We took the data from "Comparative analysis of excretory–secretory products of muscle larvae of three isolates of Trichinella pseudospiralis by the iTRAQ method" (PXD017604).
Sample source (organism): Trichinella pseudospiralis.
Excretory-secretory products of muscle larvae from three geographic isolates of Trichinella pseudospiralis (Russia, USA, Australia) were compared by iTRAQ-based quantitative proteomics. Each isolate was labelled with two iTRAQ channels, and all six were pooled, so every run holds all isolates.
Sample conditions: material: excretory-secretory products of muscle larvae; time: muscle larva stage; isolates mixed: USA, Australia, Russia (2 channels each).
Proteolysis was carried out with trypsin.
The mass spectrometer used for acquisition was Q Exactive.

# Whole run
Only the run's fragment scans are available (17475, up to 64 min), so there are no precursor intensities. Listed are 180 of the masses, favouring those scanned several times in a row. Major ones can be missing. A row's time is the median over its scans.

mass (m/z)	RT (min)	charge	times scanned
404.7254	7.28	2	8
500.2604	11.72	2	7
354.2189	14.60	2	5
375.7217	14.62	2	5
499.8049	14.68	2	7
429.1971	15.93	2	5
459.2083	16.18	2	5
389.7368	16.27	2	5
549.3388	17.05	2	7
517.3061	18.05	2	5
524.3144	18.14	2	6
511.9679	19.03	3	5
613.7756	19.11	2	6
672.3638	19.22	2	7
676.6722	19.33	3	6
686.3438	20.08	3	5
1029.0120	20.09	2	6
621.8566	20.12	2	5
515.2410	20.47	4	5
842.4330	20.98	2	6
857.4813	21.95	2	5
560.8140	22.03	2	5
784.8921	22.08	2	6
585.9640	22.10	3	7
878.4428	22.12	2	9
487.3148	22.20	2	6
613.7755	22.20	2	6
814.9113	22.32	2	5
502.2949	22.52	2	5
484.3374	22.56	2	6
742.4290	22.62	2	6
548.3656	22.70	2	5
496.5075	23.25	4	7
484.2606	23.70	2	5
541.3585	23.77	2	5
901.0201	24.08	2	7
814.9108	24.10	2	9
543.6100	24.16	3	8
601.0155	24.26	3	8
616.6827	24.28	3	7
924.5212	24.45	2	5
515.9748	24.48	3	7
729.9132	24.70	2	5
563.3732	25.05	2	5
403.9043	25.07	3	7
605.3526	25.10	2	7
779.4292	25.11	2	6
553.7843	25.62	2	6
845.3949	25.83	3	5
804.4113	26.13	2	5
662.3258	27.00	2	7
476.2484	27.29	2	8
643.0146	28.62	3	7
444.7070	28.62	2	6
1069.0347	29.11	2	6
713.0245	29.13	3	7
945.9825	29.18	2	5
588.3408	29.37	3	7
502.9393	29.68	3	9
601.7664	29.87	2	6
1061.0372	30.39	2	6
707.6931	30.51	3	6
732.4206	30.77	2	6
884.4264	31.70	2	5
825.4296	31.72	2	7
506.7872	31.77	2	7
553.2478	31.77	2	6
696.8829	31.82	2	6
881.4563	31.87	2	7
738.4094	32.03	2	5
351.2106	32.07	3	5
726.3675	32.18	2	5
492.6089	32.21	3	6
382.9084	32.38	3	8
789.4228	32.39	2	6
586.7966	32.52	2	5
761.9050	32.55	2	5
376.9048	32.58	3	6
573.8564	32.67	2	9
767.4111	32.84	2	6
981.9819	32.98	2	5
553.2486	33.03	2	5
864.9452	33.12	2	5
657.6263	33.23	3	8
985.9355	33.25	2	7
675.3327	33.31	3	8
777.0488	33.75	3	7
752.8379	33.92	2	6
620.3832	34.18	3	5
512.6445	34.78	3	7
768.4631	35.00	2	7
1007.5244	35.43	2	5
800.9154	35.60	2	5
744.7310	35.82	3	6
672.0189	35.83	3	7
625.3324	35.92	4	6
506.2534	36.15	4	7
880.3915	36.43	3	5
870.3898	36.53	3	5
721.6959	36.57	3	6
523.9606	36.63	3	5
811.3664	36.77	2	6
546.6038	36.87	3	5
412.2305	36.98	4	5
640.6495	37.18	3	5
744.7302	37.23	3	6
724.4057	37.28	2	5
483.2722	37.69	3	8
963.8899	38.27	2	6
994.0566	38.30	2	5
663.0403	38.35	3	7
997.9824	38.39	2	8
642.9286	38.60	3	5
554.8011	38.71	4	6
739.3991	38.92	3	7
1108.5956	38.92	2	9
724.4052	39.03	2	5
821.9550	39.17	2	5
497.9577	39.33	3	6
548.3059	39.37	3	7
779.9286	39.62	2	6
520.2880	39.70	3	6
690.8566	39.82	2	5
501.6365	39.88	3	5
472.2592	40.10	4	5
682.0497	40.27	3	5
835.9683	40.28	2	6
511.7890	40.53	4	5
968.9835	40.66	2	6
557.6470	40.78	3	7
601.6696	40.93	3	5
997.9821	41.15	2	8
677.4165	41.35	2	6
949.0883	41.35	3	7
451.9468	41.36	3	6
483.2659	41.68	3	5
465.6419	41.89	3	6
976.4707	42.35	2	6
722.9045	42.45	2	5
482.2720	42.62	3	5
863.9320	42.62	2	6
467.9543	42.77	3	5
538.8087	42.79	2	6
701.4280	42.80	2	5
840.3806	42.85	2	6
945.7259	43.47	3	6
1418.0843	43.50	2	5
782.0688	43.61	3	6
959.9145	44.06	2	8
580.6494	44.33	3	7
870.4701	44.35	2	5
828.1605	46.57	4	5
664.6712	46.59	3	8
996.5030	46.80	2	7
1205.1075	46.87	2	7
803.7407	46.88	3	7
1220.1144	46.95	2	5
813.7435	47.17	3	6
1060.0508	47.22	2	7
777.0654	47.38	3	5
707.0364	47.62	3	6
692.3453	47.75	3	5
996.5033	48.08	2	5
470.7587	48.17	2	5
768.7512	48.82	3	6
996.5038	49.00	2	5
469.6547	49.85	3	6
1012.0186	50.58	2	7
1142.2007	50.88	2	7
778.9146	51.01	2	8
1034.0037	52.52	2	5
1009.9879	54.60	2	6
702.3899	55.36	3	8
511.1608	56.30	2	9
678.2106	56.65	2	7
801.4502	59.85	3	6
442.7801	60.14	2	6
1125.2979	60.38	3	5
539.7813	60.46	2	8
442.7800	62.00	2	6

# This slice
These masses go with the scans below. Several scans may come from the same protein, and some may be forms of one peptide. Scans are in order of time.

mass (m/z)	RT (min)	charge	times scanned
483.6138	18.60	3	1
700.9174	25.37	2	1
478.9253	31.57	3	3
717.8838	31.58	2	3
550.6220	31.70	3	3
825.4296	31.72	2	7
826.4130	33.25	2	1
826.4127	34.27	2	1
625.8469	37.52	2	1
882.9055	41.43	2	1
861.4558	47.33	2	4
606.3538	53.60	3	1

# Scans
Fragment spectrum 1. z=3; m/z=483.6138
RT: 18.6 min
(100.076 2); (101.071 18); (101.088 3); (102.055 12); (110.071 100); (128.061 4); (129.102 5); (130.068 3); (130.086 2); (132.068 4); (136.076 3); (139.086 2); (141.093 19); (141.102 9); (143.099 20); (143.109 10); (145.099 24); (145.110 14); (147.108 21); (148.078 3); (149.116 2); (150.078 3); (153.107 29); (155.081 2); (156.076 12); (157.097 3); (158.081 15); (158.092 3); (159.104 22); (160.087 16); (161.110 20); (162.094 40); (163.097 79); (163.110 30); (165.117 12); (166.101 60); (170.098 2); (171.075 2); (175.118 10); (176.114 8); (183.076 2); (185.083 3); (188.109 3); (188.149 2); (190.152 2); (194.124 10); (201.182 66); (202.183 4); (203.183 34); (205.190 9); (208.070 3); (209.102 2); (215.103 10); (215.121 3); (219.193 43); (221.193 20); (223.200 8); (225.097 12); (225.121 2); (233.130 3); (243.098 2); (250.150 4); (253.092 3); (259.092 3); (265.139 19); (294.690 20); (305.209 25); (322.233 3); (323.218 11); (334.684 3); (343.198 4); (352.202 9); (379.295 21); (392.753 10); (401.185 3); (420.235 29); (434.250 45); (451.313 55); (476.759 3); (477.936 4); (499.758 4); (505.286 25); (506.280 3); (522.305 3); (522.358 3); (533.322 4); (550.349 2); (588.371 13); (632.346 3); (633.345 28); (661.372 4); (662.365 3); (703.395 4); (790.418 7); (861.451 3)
Peptide call: [iTRAQ8plex]-EAQLN[Deamidated]HK[iTRAQ8plex]
Est. probability: 0.98
Not ruled out: none
Annotated peaks:
ion	m/z
immonium Q	101.07
immonium E	102.06
immonium H	110.07
y2++	294.69
intact tag	305.21
y3++	352.20
b1+	434.25
y1+	451.31
parent-NH3+++	477.94
b6++	499.76
b2+	505.29
y2+	588.37
b3+	633.35
y3+	703.40
b5+	861.45

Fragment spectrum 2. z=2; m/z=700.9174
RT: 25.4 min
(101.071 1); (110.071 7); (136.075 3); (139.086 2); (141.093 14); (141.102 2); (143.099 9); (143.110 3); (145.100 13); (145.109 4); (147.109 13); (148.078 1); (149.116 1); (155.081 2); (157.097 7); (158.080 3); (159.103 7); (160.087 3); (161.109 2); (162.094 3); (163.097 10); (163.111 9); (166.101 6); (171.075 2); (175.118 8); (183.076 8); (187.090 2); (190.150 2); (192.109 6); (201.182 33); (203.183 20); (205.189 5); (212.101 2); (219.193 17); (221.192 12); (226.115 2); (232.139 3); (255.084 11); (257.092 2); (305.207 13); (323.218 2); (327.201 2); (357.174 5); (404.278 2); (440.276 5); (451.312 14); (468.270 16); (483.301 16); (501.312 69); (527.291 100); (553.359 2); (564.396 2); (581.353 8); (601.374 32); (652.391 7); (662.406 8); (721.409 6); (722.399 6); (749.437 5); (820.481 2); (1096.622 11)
Peptide call: [iTRAQ8plex]-YIASPNK[iTRAQ8plex]
Est. probability: 0.75
Not ruled out: none
Annotated peaks:
ion	m/z
immonium Y	136.08
intact tag	305.21
a1+	440.28
y1+	451.31
b1+	468.27
a2+	553.36
b2+	581.35
b3+	652.39
y3+	662.41
b4-H2O+	721.41
y4+	749.44
y5+	820.48

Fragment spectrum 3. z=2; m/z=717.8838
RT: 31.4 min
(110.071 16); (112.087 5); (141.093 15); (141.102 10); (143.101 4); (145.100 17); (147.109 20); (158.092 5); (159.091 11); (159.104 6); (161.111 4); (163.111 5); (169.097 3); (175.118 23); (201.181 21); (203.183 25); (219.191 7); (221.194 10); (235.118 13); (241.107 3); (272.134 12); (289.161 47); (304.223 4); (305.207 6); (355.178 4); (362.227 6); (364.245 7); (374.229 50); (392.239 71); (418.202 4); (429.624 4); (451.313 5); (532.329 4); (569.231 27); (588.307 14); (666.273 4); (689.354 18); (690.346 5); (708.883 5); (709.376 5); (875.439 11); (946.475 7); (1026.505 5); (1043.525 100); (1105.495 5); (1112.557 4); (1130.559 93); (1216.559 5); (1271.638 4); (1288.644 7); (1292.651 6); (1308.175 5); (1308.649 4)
Peptide call: [iTRAQ8plex]-SPAWTGIENR
Est. probability: 0.99
Not ruled out: none
Annotated peaks:
ion	m/z
immonium R-NH3	112.09
int(PA-CO)	141.10
y1-NH3+	158.09
immonium W	159.09
int(PA)	169.10
y1+	175.12
y2-NH3+	272.13
y2+	289.16
int(PAW)	355.18
a1+	364.25
b1+	392.24
y3+	418.20
y5+	588.31
y6+	689.35
parent-H2O++	708.88
parent-NH3++	709.38
y7+	875.44
y8+	946.48
y9-NH3+	1026.51
y9+	1043.53

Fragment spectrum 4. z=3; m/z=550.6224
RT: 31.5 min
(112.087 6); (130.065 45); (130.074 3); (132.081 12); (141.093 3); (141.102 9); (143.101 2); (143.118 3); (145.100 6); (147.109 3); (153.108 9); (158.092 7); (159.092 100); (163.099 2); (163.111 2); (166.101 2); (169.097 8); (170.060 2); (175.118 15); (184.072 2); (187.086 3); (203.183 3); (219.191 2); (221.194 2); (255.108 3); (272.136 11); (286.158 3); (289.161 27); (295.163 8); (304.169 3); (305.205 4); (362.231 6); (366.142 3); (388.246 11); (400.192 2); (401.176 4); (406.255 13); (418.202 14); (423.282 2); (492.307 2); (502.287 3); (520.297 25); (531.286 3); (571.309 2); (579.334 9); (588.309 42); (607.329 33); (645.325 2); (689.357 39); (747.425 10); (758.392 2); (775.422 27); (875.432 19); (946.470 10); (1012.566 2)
Against scan 3, this peptide measures about 215.09 Da heavier. The peaks in common include scan 3's y1+, y2+, y3+, y5+, y6+, y7+ and y8+. Shifted by that mass: that scan's b1+ to 607.33 (b3+ here).
Peptide call: [iTRAQ8plex]-TNSPAWTGIENR
Est. probability: 0.99
Not ruled out: none
Annotated peaks:
ion	m/z
immonium R-NH3	112.09
int(PA-CO)	141.10
y1-NH3+	158.09
immonium W	159.09
int(PA)	169.10
y1+	175.12
y2-NH3+	272.14
y2+	289.16
y3-H2O+	400.19
y3-NH3+	401.18
b1+	406.26
y3+	418.20
a2+	492.31
b2-H2O+	502.29
b2+	520.30
y4+	531.29
a3+	579.33
y5+	588.31
b3+	607.33
y6+	689.36
a5+	747.43
b5-NH3+	758.39
b5+	775.42
y7+	875.43
y8+	946.47

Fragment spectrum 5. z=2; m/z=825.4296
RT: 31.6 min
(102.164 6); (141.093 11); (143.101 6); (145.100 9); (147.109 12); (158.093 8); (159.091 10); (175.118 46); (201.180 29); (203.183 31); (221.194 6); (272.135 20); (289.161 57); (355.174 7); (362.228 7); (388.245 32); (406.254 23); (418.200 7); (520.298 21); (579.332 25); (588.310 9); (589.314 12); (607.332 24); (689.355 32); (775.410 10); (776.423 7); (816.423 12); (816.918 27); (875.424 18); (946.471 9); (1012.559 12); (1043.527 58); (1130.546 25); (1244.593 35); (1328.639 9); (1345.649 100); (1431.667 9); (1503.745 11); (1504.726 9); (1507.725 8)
Same neutral mass as scan 4, in a different charge state and at about the same time. The peaks in common include scan 4's b5+, y1+, y2+, y3+, y5+, y6+, y7+ and y8+.
Peptide call: [iTRAQ8plex]-TNSPAWTGIENR
Est. probability: 0.99
Not ruled out: none
Annotated peaks:
ion	m/z
y1-NH3+	158.09
immonium W	159.09
y1+	175.12
y2-NH3+	272.14
y2+	289.16
int(PAW)	355.17
b1+	406.25
y3+	418.20
b2+	520.30
a3+	579.33
y5+	588.31
b3-H2O+	589.31
b3+	607.33
y6+	689.36
b5+	775.41
parent-H2O++	816.42
parent-NH3++	816.92
y7+	875.42
y8+	946.47
y9+	1043.53
y10+	1130.55
y11+	1244.59

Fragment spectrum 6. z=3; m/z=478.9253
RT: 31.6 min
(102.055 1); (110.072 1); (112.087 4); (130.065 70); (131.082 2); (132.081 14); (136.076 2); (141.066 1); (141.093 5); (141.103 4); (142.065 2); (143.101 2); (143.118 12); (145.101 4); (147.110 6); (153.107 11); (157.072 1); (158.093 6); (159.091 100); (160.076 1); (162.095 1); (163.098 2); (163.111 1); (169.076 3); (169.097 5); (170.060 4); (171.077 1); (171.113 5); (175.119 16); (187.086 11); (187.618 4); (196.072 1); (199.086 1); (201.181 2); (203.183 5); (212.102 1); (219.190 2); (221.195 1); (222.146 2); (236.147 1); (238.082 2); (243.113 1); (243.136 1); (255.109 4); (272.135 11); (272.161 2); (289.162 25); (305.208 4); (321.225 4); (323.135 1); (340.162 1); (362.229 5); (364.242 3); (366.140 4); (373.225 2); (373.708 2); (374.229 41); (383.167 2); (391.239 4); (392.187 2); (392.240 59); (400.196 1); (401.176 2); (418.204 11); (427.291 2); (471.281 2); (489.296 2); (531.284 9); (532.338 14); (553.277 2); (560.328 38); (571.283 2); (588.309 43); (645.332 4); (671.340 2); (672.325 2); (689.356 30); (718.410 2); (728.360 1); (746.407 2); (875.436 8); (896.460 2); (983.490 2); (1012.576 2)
The same neutral mass as scan 3, at another charge and at about the same time. Recurring here: that scan's b1+, y1+, y2+, y3+, y5+, y6+ and y7+.
Peptide call: [iTRAQ8plex]-SPAWTGIENR
Est. probability: 0.99
Not ruled out: none
Annotated peaks:
ion	m/z
immonium E	102.06
immonium R-NH3	112.09
int(PA-CO)	141.10
int(GI-CO)	143.12
y1-NH3+	158.09
immonium W	159.09
int(PA)	169.10
int(GI)	171.11
y1+	175.12
int(IE)	243.14
y2-NH3+	272.14
int(TGI)	272.16
y2+	289.16
b1+	392.24
y3-H2O+	400.20
y3-NH3+	401.18
y3+	418.20
b2-H2O+	471.28
b2+	489.30
y4+	531.28
a3+	532.34
b3+	560.33
y5-NH3+	571.28
y5+	588.31
y6-H2O+	671.34
y6-NH3+	672.33
y6+	689.36
b4+	746.41
y7+	875.44

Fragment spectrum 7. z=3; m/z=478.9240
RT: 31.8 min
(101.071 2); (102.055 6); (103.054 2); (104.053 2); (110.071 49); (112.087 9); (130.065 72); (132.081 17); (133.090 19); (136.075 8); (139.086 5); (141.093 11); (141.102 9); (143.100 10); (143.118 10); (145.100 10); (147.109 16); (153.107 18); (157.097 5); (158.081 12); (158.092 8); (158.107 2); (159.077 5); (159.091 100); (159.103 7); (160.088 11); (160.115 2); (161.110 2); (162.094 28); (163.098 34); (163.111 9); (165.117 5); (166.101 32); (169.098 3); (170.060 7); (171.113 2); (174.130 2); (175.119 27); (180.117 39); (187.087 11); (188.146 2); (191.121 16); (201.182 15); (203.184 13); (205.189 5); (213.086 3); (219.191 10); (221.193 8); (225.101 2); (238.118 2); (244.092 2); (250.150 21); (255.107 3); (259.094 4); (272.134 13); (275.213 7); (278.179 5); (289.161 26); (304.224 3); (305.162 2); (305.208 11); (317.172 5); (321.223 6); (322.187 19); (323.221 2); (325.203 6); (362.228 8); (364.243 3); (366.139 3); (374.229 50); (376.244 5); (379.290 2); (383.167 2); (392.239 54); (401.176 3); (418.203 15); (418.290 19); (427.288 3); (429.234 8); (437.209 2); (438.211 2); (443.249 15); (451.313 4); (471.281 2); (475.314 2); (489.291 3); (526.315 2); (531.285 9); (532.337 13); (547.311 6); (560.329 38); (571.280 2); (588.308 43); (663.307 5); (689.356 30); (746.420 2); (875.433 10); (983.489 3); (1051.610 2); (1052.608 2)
The same neutral mass as scan 3, at another charge and at about the same time. Shared peaks include that scan's b1+, y1+, y2+, y3+, y5+, y6+ and y7+.
Peptide call: [iTRAQ8plex]-SPAWTGIENR
Est. probability: 0.99
Not ruled out: none
Annotated peaks:
ion	m/z
immonium E	102.06
immonium R-NH3	112.09
y1-NH3+	158.09
immonium W	159.09
y1+	175.12
y2-NH3+	272.13
y2+	289.16
a1+	364.24
b1+	392.24
y3-NH3+	401.18
y3+	418.20
b2-H2O+	471.28
b2+	489.29
y4+	531.29
a3+	532.34
b3+	560.33
y5-NH3+	571.28
y5+	588.31
y6+	689.36
b4+	746.42
y7+	875.43

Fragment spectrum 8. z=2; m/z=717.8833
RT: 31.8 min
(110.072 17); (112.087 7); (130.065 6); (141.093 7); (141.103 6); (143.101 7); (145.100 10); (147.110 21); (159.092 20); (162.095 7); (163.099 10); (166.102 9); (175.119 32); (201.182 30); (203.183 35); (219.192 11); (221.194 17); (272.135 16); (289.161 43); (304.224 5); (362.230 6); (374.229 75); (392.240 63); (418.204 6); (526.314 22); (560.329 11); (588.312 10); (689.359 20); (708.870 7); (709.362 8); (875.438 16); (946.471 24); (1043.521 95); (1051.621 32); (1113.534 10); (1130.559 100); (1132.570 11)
Same precursor as scan 3 and at about the same time. The peaks in common include scan 3's y1+, y2+, y3+, y5+, y6+, y7+, y8+ and y9+.
Peptide call: [iTRAQ8plex]-SPAWTGIENR
Est. probability: 0.99
Not ruled out: none
Annotated peaks:
ion	m/z
immonium R-NH3	112.09
immonium W	159.09
y1+	175.12
y2-NH3+	272.14
y2+	289.16
b1+	392.24
y3+	418.20
b3+	560.33
y5+	588.31
y6+	689.36
parent-H2O++	708.87
parent-NH3++	709.36
y7+	875.44
y8+	946.47
y9+	1043.52

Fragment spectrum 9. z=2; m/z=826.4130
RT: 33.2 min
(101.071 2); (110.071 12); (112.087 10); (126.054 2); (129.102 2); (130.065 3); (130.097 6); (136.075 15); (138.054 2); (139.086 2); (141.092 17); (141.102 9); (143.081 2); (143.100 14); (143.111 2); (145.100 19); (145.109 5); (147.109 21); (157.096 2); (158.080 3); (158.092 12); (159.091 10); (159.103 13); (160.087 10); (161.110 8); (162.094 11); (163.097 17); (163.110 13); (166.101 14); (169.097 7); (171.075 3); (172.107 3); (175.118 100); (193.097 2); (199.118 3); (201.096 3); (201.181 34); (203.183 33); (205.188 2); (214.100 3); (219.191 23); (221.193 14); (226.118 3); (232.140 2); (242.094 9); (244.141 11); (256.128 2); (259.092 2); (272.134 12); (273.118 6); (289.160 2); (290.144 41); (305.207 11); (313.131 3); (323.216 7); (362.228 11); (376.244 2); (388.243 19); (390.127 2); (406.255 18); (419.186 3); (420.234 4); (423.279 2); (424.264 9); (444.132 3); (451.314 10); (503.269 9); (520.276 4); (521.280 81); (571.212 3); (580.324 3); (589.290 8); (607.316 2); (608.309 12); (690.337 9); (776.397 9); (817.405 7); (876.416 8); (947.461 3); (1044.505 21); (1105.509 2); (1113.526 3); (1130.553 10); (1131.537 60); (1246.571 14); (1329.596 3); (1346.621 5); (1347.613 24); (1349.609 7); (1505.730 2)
Compared with scan 5, this peptide measures about 1.97 Da heavier. Shared peaks include scan 5's b1+ and y1+. Shifted by that mass: scan 5's y11+ to 1246.57.
Peptide call: [iTRAQ8plex]-TN[Deamidated]SPAWTGIEN[Deamidated]R
Est. probability: 0.99
Not ruled out: none
Annotated peaks:
ion	m/z
immonium R-NH3	112.09
int(PA-CO)	141.10
y1-NH3+	158.09
immonium W	159.09
int(PA)	169.10
y1+	175.12
int(SPA)	256.13
y2-H2O+	272.13
y2-NH3+	273.12
y2+	290.14
b1+	406.26
y3+	419.19
b2-H2O+	503.27
b2+	521.28
a3+	580.32
y5+	589.29
y6+	690.34
parent-H2O++	817.41
y7+	876.42
y8+	947.46
y9+	1044.51
y10-H2O+	1113.53
y10+	1131.54
y11+	1246.57

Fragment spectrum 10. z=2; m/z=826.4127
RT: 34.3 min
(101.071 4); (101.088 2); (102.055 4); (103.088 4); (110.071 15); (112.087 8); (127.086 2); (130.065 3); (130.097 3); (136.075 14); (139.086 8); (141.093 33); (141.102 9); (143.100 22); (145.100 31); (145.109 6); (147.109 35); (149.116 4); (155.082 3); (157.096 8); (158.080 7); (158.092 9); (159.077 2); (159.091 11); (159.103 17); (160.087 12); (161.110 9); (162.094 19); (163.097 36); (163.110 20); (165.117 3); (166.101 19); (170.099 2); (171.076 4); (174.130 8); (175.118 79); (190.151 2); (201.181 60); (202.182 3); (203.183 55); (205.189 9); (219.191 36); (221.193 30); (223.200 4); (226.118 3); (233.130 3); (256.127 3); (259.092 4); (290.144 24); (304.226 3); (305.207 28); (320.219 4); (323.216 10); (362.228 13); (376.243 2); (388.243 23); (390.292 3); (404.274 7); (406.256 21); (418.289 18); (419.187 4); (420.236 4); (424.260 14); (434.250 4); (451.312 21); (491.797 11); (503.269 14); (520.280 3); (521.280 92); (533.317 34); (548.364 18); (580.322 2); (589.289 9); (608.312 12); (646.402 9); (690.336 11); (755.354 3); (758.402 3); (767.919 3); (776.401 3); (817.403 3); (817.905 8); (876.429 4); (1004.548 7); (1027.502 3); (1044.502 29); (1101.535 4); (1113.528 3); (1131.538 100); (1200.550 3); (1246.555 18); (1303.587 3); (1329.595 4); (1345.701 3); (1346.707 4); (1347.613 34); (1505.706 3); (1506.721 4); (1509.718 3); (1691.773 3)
The same precursor as scan 9. Recurring here: that scan's y2+, y3+, y5+, y6+, y7+, y9+, y10+ and y11+.
Peptide call: [iTRAQ8plex]-TN[Deamidated]SPAWTGIEN[Deamidated]R
Est. probability: 0.99
Not ruled out: none
Annotated peaks:
ion	m/z
immonium E	102.06
immonium R-NH3	112.09
y1-NH3+	158.09
immonium W	159.09
y1+	175.12
int(SPA)	256.13
y2+	290.14
intact tag	305.21
b1+	406.26
y3+	419.19
b2-H2O+	503.27
b2+	521.28
a3+	580.32
y5+	589.29
b3+	608.31
y6+	690.34
b5-H2O+	758.40
b5+	776.40
parent-H2O++	817.40
parent-NH3++	817.91
y7+	876.43
y9+	1044.50
y10-H2O+	1113.53
y10+	1131.54
y11+	1246.56

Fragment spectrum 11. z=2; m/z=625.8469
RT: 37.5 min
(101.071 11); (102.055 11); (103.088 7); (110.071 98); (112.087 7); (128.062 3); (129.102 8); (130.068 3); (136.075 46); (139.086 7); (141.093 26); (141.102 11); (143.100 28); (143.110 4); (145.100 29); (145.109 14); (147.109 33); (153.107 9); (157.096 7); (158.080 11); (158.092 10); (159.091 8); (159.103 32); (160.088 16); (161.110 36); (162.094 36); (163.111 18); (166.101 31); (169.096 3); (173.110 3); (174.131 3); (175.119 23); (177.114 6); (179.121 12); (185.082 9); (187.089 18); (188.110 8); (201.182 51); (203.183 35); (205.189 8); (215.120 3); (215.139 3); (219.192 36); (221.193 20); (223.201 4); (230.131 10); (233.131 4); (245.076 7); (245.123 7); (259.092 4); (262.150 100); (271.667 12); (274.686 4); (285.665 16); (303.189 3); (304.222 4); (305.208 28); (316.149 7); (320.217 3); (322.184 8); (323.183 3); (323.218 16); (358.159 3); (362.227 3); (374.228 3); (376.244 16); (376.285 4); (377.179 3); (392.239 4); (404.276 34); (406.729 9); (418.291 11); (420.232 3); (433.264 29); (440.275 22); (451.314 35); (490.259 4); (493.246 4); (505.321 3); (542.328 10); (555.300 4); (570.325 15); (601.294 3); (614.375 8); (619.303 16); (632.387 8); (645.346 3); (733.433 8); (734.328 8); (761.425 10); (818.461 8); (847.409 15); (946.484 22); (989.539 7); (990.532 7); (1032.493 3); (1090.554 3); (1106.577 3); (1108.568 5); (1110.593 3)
Peptide call: [iTRAQ8plex]-VIDELN[Deamidated]SR
Est. probability: 0.99
Not ruled out: none
Annotated peaks:
ion	m/z
immonium E	102.06
immonium R-NH3	112.09
y1-NH3+	158.09
y1+	175.12
y2-NH3+	245.12
y2+	262.15
a1+	376.29
y3+	377.18
b1+	404.28
y4+	490.26
y5-H2O+	601.29
b3-H2O+	614.38
y5+	619.30
b3+	632.39
a4+	733.43
y6+	734.33
b4+	761.43
y7+	847.41
b6+	989.54

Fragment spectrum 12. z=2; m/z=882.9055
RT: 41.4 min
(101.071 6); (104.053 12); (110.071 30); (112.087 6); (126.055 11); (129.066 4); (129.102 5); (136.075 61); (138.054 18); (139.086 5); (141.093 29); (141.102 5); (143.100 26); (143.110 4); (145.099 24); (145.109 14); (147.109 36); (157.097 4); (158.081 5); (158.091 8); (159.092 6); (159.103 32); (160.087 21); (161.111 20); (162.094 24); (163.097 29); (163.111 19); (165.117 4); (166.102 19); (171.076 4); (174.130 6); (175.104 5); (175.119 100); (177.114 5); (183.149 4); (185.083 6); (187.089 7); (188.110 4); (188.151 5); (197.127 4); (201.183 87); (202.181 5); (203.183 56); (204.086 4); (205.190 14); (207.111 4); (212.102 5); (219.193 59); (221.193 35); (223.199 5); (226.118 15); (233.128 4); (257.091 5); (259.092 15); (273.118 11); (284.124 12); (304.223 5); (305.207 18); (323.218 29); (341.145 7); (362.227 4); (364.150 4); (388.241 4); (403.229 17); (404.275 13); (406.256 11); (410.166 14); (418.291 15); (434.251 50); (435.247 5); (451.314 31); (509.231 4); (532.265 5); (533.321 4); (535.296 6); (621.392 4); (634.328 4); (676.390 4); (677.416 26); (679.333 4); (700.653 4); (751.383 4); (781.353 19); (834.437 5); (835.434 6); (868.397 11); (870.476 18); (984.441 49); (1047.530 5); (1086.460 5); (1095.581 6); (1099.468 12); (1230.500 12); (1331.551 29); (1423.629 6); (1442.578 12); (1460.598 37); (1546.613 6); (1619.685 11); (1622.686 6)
Peptide call: [iTRAQ8plex]-ETMDSMSFELDR
Est. probability: 0.99
Not ruled out: none
Annotated peaks:
ion	m/z
immonium M	104.05
immonium R-NH3	112.09
y1-NH3+	158.09
y1+	175.12
y2-NH3+	273.12
intact tag	305.21
int(SFE)	364.15
y3+	403.23
a1+	406.26
b1+	434.25
y4+	532.27
b2+	535.30
y5+	679.33
b4+	781.35
b5+	868.40
y8+	984.44
b7+	1086.46
y9+	1099.47
y10+	1230.50
y11+	1331.55

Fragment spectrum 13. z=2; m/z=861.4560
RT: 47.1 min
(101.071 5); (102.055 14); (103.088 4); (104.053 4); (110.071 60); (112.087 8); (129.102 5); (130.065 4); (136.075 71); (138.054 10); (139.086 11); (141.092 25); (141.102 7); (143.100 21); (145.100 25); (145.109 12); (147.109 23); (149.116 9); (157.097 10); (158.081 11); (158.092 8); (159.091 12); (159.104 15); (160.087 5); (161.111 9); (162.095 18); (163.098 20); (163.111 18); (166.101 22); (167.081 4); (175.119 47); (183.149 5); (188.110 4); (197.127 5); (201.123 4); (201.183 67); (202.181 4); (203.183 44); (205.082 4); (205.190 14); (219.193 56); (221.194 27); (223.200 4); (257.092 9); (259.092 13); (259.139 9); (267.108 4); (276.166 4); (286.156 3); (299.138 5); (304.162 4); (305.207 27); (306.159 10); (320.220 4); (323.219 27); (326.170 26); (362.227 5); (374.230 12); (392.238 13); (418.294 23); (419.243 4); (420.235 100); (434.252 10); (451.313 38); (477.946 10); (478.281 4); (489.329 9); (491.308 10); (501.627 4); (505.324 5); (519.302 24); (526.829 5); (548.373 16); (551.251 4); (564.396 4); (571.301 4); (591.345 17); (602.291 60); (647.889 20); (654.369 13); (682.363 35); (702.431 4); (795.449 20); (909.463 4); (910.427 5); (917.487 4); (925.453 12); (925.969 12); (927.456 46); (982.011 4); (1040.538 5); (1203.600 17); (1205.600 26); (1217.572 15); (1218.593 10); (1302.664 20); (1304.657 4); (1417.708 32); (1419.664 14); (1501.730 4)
Peptide call: [iTRAQ8plex]-DVYIPLDYYTR
Est. probability: 0.99
Not ruled out: none
Annotated peaks:
ion	m/z
immonium R-NH3	112.09
immonium Y	136.08
y1-NH3+	158.09
y1+	175.12
y2-NH3+	259.14
y2+	276.17
int(PLD)	326.17
a1+	392.24
b1+	420.24
a2+	491.31
b2+	519.30
y4+	602.29
a3+	654.37
b3+	682.36
b4+	795.45
y7-NH3+	910.43
y7+	927.46
y8+	1040.54
y9+	1203.60
y10+	1302.66

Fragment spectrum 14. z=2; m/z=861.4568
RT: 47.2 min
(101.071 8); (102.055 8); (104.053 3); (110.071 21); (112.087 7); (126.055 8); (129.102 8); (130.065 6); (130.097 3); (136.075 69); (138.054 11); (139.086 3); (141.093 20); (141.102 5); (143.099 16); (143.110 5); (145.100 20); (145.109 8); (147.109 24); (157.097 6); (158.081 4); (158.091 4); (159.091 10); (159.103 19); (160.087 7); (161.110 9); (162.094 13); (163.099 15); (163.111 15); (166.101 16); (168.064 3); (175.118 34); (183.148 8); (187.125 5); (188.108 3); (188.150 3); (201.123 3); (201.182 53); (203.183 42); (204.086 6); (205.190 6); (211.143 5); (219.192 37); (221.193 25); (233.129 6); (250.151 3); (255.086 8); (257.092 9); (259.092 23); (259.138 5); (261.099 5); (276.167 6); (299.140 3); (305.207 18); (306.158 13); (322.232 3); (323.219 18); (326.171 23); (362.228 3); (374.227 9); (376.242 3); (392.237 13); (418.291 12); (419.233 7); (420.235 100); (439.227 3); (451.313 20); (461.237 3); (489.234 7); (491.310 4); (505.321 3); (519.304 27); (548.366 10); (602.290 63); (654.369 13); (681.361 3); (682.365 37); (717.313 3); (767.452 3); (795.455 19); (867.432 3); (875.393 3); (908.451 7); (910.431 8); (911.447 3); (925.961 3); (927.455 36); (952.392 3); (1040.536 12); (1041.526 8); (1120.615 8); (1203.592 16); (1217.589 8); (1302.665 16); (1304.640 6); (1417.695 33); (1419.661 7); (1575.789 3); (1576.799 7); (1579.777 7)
Same precursor as scan 13 and at about the same time. The peaks in common include that scan's b4+, y1+, y2+, y4+, y7+, y8+, y9+ and y10+.
Peptide call: [iTRAQ8plex]-DVYIPLDYYTR
Est. probability: 0.99
Not ruled out: none
Annotated peaks:
ion	m/z
immonium R-NH3	112.09
immonium Y	136.08
y1-NH3+	158.09
y1+	175.12
y2-NH3+	259.14
y2+	276.17
int(PLD)	326.17
a1+	392.24
b1+	420.24
y3+	439.23
int(PLDY)	489.23
a2+	491.31
b2+	519.30
y4+	602.29
a3+	654.37
b3+	682.37
y5+	717.31
a4+	767.45
b4+	795.46
y7-NH3+	910.43
y7+	927.46
y8+	1040.54
b7+	1120.62
y9+	1203.59
y10+	1302.67

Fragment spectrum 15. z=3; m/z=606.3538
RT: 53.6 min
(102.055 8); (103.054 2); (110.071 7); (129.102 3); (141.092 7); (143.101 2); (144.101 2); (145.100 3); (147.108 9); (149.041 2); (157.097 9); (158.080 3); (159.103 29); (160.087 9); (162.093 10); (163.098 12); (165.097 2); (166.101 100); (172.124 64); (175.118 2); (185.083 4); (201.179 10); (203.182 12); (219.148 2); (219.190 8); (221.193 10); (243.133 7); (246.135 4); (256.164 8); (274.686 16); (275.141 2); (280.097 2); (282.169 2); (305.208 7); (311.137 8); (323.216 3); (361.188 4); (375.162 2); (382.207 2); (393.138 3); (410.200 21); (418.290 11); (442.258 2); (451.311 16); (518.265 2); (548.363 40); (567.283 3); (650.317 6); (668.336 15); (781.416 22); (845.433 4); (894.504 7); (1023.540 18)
Peptide call: [iTRAQ8plex]-IC[Methylthio]TLLEFVPK[iTRAQ8plex]
Est. probability: 0.99
Not ruled out: none
Annotated peaks:
ion	m/z
immonium E	102.06
y2++	274.69
intact tag	305.21
b1+	418.29
y1+	451.31
y2+	548.36
b2+	567.28
b3-H2O+	650.32
b3+	668.34
b4+	781.42
b5+	894.50
b6+	1023.54

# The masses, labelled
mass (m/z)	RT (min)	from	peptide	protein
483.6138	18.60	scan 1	[iTRAQ8plex]-EAQLN[Deamidated]HK[iTRAQ8plex]	Uncharacterized protein (A0A0V1KGL8)
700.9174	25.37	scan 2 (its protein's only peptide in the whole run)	[iTRAQ8plex]-YIASPNK[iTRAQ8plex] (uncertain)	ttr-3, if the peptide is right (rests on one peptide)
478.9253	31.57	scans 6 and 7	[iTRAQ8plex]-SPAWTGIENR	Snake venom 5'-nucleotidase (A0A0V1FTI9)
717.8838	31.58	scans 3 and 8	[iTRAQ8plex]-SPAWTGIENR	Snake venom 5'-nucleotidase (A0A0V1FTI9)
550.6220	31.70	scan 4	[iTRAQ8plex]-TNSPAWTGIENR	Snake venom 5'-nucleotidase (A0A0V1FTI9)
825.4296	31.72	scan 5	[iTRAQ8plex]-TNSPAWTGIENR	Snake venom 5'-nucleotidase (A0A0V1FTI9)
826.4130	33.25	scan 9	[iTRAQ8plex]-TN[Deamidated]SPAWTGIEN[Deamidated]R	Snake venom 5'-nucleotidase (A0A0V1FTI9)
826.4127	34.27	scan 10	[iTRAQ8plex]-TN[Deamidated]SPAWTGIEN[Deamidated]R	Snake venom 5'-nucleotidase (A0A0V1FTI9)
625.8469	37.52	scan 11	[iTRAQ8plex]-VIDELN[Deamidated]SR	Uncharacterized protein (A0A0V1KGL8)
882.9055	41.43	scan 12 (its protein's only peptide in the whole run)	[iTRAQ8plex]-ETMDSMSFELDR	UGP2 (rests on one peptide)
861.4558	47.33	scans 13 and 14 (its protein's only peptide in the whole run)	[iTRAQ8plex]-DVYIPLDYYTR	SRSF12 (rests on one peptide)
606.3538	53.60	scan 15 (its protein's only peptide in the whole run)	[iTRAQ8plex]-IC[Methylthio]TLLEFVPK[iTRAQ8plex]	Prss8 (rests on one peptide)

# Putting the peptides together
- Scans 1 and 11: 2 peptides of Uncharacterized protein (T4A_176, A0A0V1KGL8). These scans cover residues 157-163 and 165-172 of its 210 residues.
- Scans 3, 4, 5, 6, 7, 8, 9 and 10: 2 peptides of Snake venom 5'-nucleotidase (T4D_16498, A0A0V1FTI9). These scans cover residues 1056-1067 of its 1071 residues.